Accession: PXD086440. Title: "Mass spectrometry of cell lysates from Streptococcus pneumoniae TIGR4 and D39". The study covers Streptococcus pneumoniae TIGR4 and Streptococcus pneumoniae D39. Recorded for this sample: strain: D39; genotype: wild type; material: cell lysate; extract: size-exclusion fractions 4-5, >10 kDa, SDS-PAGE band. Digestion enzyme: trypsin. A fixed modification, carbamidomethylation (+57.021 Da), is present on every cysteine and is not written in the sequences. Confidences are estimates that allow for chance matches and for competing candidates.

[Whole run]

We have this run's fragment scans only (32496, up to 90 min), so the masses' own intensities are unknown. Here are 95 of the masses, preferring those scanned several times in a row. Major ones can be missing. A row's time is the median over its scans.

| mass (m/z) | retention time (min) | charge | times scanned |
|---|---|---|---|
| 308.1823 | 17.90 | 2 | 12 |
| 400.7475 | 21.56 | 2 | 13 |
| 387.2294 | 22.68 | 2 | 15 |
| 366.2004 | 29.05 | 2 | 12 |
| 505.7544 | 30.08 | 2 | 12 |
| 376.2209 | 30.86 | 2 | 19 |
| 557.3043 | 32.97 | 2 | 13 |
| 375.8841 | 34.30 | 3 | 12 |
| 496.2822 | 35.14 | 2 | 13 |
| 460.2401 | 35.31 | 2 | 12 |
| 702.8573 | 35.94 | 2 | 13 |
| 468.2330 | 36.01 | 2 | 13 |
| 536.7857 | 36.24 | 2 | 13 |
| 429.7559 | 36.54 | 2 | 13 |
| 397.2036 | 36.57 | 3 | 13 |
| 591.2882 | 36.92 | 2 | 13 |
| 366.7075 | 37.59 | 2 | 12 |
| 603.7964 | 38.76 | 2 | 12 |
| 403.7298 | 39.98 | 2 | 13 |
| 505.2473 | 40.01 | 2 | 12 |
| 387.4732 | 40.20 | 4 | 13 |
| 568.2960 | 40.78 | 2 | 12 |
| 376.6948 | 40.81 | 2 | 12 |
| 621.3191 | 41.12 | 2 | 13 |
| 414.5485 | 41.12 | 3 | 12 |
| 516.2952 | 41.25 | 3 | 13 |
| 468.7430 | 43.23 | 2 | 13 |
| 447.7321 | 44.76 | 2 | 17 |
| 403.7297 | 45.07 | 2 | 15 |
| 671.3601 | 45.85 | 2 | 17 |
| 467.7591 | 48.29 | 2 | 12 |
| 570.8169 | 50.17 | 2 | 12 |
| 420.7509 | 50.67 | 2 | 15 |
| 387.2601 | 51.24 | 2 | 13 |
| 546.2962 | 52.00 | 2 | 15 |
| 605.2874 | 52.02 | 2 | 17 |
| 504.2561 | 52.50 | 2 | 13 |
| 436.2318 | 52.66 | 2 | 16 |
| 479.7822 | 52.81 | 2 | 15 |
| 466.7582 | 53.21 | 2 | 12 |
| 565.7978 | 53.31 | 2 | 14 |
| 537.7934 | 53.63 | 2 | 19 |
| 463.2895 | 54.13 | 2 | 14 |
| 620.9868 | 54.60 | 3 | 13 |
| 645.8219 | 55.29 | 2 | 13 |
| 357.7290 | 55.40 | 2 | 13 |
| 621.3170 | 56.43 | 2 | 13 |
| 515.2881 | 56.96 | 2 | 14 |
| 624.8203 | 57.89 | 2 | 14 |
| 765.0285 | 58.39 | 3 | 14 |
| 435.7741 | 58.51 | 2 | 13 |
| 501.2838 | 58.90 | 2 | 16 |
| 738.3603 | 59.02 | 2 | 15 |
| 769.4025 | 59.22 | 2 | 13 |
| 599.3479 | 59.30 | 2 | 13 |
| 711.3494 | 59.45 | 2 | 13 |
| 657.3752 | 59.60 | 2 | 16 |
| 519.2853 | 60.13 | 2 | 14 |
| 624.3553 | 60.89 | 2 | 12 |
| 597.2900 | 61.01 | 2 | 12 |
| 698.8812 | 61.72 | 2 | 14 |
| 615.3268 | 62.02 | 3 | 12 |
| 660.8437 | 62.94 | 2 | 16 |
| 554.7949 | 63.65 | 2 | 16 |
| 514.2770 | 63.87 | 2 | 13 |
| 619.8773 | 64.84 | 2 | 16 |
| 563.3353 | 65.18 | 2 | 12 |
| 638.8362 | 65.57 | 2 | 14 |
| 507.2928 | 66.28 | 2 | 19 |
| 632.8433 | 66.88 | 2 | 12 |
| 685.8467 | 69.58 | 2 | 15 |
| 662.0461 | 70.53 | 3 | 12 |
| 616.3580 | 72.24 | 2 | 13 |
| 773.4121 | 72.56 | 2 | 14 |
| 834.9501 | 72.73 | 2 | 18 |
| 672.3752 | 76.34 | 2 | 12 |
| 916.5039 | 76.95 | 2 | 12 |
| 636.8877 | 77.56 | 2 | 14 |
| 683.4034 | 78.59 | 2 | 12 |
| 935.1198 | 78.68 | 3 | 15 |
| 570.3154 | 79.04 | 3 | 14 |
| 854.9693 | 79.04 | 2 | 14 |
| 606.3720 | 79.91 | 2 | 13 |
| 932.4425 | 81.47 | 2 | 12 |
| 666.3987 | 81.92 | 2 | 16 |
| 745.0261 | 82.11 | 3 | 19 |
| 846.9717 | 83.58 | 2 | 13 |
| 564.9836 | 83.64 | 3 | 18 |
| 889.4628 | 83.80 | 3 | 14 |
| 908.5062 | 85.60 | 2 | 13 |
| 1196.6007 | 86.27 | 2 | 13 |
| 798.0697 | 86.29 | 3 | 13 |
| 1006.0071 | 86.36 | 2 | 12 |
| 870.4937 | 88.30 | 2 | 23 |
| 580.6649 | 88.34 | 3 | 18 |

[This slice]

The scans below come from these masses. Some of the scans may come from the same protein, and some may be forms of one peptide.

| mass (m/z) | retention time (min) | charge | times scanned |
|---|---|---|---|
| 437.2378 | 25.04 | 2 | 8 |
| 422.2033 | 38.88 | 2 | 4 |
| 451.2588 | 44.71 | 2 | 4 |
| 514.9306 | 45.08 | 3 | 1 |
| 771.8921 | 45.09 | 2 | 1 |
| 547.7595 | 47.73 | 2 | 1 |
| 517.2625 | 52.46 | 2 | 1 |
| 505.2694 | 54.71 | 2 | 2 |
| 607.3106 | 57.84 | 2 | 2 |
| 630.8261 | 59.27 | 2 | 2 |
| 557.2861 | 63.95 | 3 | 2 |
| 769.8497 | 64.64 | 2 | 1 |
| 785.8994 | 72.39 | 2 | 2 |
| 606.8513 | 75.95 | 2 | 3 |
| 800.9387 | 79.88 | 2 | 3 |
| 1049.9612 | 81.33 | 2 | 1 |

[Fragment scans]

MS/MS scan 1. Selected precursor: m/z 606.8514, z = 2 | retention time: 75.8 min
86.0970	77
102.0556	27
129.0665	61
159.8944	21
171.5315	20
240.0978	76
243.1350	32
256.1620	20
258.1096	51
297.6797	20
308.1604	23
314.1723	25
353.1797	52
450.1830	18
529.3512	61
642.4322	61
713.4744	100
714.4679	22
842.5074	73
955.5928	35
Marked peaks: 86.0970 [immonium L/I]; 102.0556 [a1]; 240.0978 [b2-H2O]; 243.1350 [int(LE)]; 258.1096 [b2]; 314.1723 [int(LEA)]; 353.1797 [b3-H2O]; 529.3512 [y5]; 642.4322 [y6]; 713.4744 [y7]; 842.5074 [y8]; 955.5928 [y9]
First choice: EQLEALAAVLR
How sure: confident, 99%

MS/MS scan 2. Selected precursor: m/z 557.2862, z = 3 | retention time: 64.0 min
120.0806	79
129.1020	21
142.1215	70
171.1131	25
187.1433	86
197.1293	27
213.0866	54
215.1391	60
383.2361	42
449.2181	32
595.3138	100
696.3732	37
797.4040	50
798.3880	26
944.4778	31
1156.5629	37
Marked peaks: 120.0806 [immonium F]; 129.1020 [y1-H2O]; 171.1131 [int(LG)]; 187.1433 [a2]; 197.1293 [b2-H2O]; 213.0866 [int(PD)]; 215.1391 [b2]; 383.2361 [y3]; 595.3138 [y5]; 696.3732 [y6]; 797.4040 [y7]; 944.4778 [y8]; 1156.5629 [y10]
First choice: LTLGEPDFTTPDHVK
How sure: confident, 99%

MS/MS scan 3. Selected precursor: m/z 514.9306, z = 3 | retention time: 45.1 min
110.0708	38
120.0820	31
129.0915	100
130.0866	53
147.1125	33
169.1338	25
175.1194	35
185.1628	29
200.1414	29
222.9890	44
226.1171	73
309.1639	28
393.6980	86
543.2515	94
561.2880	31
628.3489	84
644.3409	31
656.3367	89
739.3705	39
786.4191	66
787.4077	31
Marked peaks: 130.0866 [y1-NH3]; 147.1125 [y1]; 393.6980 [y7^2]; 543.2515 [b5]; 561.2880 [y5]; 656.3367 [b6]; 739.3705 [b7-H2O]
First choice: AREEGITPQEVADK
How sure: probable, 90%

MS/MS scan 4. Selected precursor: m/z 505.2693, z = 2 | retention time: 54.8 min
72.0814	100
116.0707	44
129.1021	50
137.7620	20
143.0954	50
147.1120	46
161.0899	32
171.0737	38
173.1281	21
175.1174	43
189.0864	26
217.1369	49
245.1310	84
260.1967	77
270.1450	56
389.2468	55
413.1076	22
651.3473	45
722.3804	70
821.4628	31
Marked peaks: 72.0814 [immonium V]; 161.0899 [a2]; 171.0737 [b2-H2O]; 175.1174 [y1]; 189.0864 [b2]; 270.1450 [b3-H2O]; 389.2468 [y3]; 651.3473 [y5]; 722.3804 [y6]; 821.4628 [y7]
First choice: STVAFDTIR
How sure: confident, 99%

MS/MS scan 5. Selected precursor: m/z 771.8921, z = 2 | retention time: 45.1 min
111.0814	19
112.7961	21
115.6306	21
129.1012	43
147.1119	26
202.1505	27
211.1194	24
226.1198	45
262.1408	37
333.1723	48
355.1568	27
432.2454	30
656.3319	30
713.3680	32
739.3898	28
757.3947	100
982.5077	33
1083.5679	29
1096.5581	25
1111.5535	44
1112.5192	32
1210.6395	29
Marked peaks: 129.1012 [y1-H2O]; 147.1119 [y1]; 211.1194 [b2-NH3]; 226.1198 [int(PQ)]; 262.1408 [y2]; 333.1723 [y3]; 432.2454 [y4]; 656.3319 [b6]; 757.3947 [b7]; 982.5077 [b9]; 1111.5535 [b10]
First choice: AREEGITPQEVADK
How sure: confident, 99%

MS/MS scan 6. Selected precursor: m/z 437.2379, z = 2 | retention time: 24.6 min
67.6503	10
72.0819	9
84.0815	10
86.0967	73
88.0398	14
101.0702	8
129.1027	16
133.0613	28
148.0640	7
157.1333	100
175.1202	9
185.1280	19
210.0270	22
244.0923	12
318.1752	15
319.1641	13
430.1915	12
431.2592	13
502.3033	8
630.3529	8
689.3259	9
Marked peaks: 84.0815 [immonium K-NH3]; 86.0967 [immonium L/I]; 88.0398 [immonium D]; 101.0702 [immonium Q]; 129.1027 [y1-H2O]; 157.1333 [a2]; 185.1280 [b2]; 319.1641 [y3]; 430.1915 [y4-NH3]
First choice: AILEQGDK
How sure: likely, 75%
Other possibilities: AIIEQGDK, unlikely, 10%
Mass alone cannot separate the I and L versions.

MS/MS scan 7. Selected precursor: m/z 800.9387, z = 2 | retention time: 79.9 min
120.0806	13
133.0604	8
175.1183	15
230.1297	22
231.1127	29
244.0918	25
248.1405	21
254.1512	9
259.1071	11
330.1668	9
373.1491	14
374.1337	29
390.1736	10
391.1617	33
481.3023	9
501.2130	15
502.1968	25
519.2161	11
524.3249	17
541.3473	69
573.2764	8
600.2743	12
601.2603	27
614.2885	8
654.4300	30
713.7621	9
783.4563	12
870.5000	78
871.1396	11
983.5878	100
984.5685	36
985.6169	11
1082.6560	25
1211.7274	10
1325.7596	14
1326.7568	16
Marked peaks: 120.0806 [immonium F]; 175.1183 [y1]; 244.0918 [int(DQ)]; 248.1405 [a2]; 254.1512 [int(PGV)]; 259.1071 [b2-NH3]; 330.1668 [int(ISE)]; 373.1491 [b3-H2O]; 374.1337 [b3-NH3]; 391.1617 [b3]; 501.2130 [b4-H2O]; 502.1968 [b4-NH3]; 519.2161 [b4]; 524.3249 [y5-NH3]; 541.3473 [y5]; 600.2743 [b5-H2O]; 601.2603 [b5-NH3]; 654.4300 [y6]; 870.5000 [y8]; 983.5878 [y9]; 1082.6560 [y10]; 1325.7596 [y12]; 1326.7568 [y12 isotope]
First choice: QFDQVISEIPGVLR
How sure: confident, 99%

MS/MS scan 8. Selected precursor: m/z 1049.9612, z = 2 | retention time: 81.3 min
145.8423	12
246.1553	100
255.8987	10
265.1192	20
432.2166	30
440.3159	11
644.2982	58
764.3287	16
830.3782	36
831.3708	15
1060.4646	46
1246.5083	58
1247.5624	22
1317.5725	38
Marked peaks: 246.1553 [y2]; 265.1192 [a2]; 432.2166 [y4]; 644.2982 [y6]; 764.3287 [b6-H2O]; 830.3782 [y7]; 1060.4646 [y9]; 1317.5725 [y11]
First choice: EYFDNLAWTEWPDADAR
How sure: probable, 90%

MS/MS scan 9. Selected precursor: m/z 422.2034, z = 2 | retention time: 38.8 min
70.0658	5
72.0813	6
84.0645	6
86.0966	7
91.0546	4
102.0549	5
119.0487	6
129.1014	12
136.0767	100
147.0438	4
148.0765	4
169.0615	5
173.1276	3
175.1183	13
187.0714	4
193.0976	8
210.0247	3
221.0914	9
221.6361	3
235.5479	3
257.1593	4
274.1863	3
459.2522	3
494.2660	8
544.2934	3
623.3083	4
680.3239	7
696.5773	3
Marked peaks: 72.0813 [immonium V]; 102.0549 [immonium E]; 136.0767 [immonium Y]; 169.0615 [int(GE-H2O)]; 175.1183 [y1]; 187.0714 [int(GE)]; 193.0976 [a2]; 221.0914 [b2]; 257.1593 [y2-NH3]; 274.1863 [y2]; 494.2660 [y4]; 623.3083 [y5]; 680.3239 [y6]
First choice: YGEGYVR
How sure: confident, 99%

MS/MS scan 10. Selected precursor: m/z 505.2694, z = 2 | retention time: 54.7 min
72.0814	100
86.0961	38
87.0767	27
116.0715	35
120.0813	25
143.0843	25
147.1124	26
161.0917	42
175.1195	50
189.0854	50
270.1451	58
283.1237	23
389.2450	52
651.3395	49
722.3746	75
Same precursor as scan 4 and at about the same time. Shared peaks include scan 4's b2, y1, y3, y5 and y6.
Marked peaks: 72.0814 [immonium V]; 86.0961 [immonium L/I]; 120.0813 [immonium F]; 161.0917 [a2]; 175.1195 [y1]; 189.0854 [b2]; 270.1451 [b3-H2O]; 389.2450 [y3]; 651.3395 [y5]; 722.3746 [y6]
First choice: STVAFDTIR
How sure: confident, 99%

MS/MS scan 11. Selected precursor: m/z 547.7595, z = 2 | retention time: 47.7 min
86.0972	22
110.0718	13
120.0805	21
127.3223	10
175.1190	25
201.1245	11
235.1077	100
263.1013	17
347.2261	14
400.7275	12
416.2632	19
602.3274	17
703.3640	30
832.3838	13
Marked peaks: 86.0972 [immonium L/I]; 120.0805 [immonium F]; 175.1190 [y1]; 235.1077 [a2]; 263.1013 [b2]; 416.2632 [y3]; 602.3274 [y5]; 703.3640 [y6]
First choice: DFETADQIR
How sure: confident, 99%

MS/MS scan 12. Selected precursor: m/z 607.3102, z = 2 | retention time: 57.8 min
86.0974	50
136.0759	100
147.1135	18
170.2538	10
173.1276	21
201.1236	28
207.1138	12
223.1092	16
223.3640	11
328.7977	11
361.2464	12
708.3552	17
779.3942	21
Marked peaks: 86.0974 [immonium L/I]; 136.0759 [immonium Y]; 147.1135 [y1]; 173.1276 [a2]; 201.1236 [b2]; 361.2464 [y3]; 708.3552 [y6]; 779.3942 [y7]
First choice: LSYAASMETIK
How sure: confident, 99%

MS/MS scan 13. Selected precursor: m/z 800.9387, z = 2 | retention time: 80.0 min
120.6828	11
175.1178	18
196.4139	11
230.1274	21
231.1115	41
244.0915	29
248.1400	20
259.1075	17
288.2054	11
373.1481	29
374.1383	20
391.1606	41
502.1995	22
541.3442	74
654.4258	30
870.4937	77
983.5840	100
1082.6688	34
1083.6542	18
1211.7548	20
The same precursor as scan 7 and at about the same time. Recurring here: scan 7's b3, y1, y5, y6, y8, y9 and y10.
Marked peaks: 175.1178 [y1]; 244.0915 [int(DQ)]; 248.1400 [a2]; 259.1075 [b2-NH3]; 288.2054 [y2]; 373.1481 [b3-H2O]; 374.1383 [b3-NH3]; 391.1606 [b3]; 502.1995 [b4-NH3]; 541.3442 [y5]; 654.4258 [y6]; 870.4937 [y8]; 983.5840 [y9]; 1082.6688 [y10]
First choice: QFDQVISEIPGVLR
How sure: confident, 99%

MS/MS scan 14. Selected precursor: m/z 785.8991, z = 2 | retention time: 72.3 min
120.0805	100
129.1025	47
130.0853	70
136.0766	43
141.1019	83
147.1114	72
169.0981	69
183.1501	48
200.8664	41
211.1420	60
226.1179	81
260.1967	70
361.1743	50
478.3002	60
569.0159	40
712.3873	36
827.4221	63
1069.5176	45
Marked peaks: 120.0805 [immonium F]; 129.1025 [y1-H2O]; 130.0853 [y1-NH3]; 136.0766 [immonium Y]; 147.1114 [y1]; 183.1501 [a2]; 211.1420 [b2]; 226.1179 [int(PAG)]; 260.1967 [y2]; 478.3002 [y4]; 712.3873 [y6]; 827.4221 [y7]; 1069.5176 [y9]
First choice: IPAGYNQDSFAFLK
How sure: probable, 90%

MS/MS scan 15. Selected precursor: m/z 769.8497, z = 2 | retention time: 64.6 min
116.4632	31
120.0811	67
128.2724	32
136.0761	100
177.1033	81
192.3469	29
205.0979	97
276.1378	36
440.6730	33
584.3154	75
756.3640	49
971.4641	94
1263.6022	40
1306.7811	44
Marked peaks: 120.0811 [immonium F]; 136.0761 [immonium Y]; 177.1033 [a2]; 205.0979 [b2]; 276.1378 [b3]; 584.3154 [y4]; 756.3640 [y6]; 971.4641 [y8]
First choice: GFAYESQGDVYFR
How sure: probable, 90%

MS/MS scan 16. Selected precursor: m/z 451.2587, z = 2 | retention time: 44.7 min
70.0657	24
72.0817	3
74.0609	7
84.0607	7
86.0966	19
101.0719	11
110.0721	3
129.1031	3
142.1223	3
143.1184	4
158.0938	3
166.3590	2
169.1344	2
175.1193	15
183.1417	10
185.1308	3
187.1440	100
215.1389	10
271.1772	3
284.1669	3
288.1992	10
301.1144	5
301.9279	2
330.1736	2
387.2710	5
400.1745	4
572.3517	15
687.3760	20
Marked peaks: 72.0817 [immonium V]; 74.0609 [a1]; 86.0966 [immonium L/I]; 101.0719 [immonium Q]; 158.0938 [y1-NH3]; 175.1193 [y1]; 187.1440 [a2]; 215.1389 [b2]; 271.1772 [y2-NH3]; 288.1992 [y2]; 301.1144 [int(DGQ)]; 387.2710 [y3]; 572.3517 [y5]; 687.3760 [y6]
First choice: TLDGQVLR
How sure: confident, 99%

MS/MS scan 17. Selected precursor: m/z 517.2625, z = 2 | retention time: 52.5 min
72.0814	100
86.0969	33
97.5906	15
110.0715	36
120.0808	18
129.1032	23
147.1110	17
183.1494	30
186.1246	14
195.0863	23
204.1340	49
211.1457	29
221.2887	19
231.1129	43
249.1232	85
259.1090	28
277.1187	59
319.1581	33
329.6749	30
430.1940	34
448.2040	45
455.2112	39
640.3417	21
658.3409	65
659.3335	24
Marked peaks: 72.0814 [immonium V]; 86.0969 [immonium L/I]; 120.0808 [immonium F]; 129.1032 [y1-H2O]; 147.1110 [y1]; 183.1494 [int(PI-CO)]; 186.1246 [y2-H2O]; 204.1340 [y2]; 211.1457 [int(PI)]; 249.1232 [a2]; 259.1090 [b2-H2O]; 277.1187 [b2]; 319.1581 [y3]; 329.6749 [y6^2]; 430.1940 [y4-H2O]; 448.2040 [y4]; 455.2112 [int(PIED)]; 658.3409 [y6]
First choice: EFVPIEDGK
How sure: confident, 99%

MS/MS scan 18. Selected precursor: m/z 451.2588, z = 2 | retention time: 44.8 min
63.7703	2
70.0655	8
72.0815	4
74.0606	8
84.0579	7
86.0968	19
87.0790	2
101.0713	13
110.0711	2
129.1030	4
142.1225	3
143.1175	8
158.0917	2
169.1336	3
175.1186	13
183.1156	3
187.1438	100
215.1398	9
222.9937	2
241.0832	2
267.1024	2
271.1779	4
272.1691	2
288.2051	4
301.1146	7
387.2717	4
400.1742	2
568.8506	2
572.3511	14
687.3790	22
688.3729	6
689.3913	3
Same precursor as scan 16 and at about the same time. The peaks in common include that scan's b2, y1, y2, y3, y5 and y6.
Marked peaks: 72.0815 [immonium V]; 74.0606 [a1]; 86.0968 [immonium L/I]; 101.0713 [immonium Q]; 158.0917 [y1-NH3]; 175.1186 [y1]; 187.1438 [a2]; 215.1398 [b2]; 271.1779 [y2-NH3]; 288.2051 [y2]; 301.1146 [int(DGQ)]; 387.2717 [y3]; 572.3511 [y5]; 687.3790 [y6]
First choice: TLDGQVLR
How sure: confident, 99%

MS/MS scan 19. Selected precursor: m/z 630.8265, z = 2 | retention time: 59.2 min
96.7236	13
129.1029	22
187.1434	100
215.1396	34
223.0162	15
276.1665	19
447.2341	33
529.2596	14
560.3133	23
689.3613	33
Marked peaks: 187.1434 [a2]; 215.1396 [b2]; 447.2341 [y5]; 560.3133 [y6]; 689.3613 [y7]
First choice: TLEDLELGASGR
How sure: probable, 90%

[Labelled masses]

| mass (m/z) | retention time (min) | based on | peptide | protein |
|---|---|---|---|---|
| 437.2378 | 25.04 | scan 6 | AILEQGDK (I or L uncertain) | araT |
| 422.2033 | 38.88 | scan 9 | YGEGYVR | araT |
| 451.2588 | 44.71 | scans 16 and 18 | TLDGQVLR | cysS |
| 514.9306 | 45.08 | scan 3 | AREEGITPQEVADK | cysS |
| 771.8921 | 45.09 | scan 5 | AREEGITPQEVADK | cysS |
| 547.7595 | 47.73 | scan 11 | DFETADQIR | cysS |
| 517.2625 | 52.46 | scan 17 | EFVPIEDGK | cysS |
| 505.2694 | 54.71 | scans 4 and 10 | STVAFDTIR | cysS |
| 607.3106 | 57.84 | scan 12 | LSYAASMETIK | araT |
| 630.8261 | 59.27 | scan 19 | TLEDLELGASGR | cysS |
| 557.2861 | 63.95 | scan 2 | LTLGEPDFTTPDHVK | araT |
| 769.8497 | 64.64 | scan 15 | GFAYESQGDVYFR | cysS |
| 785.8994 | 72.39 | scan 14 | IPAGYNQDSFAFLK | araT |
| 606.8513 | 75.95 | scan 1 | EQLEALAAVLR | araT |
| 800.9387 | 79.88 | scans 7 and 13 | QFDQVISEIPGVLR | araT |
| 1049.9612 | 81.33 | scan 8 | EYFDNLAWTEWPDADAR | malQ |

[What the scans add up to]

- Scans 1, 2, 6, 7, 9, 12, 13 and 14: 7 peptides of Aminotransferase (araT, A0A0H2ZP06). These scans cover residues 21-49, 159-166, 186-196, 327-340 and 359-376 of its 389 residues.
- Scans 3, 4, 5, 10, 11, 15, 16, 17, 18 and 19: 7 peptides of Cysteine--tRNA ligase (cysS, Q8DQS8). These scans cover residues 14-22, 43-51, 78-91, 132-144, 158-169, 285-292 and 417-425 of its 447 residues.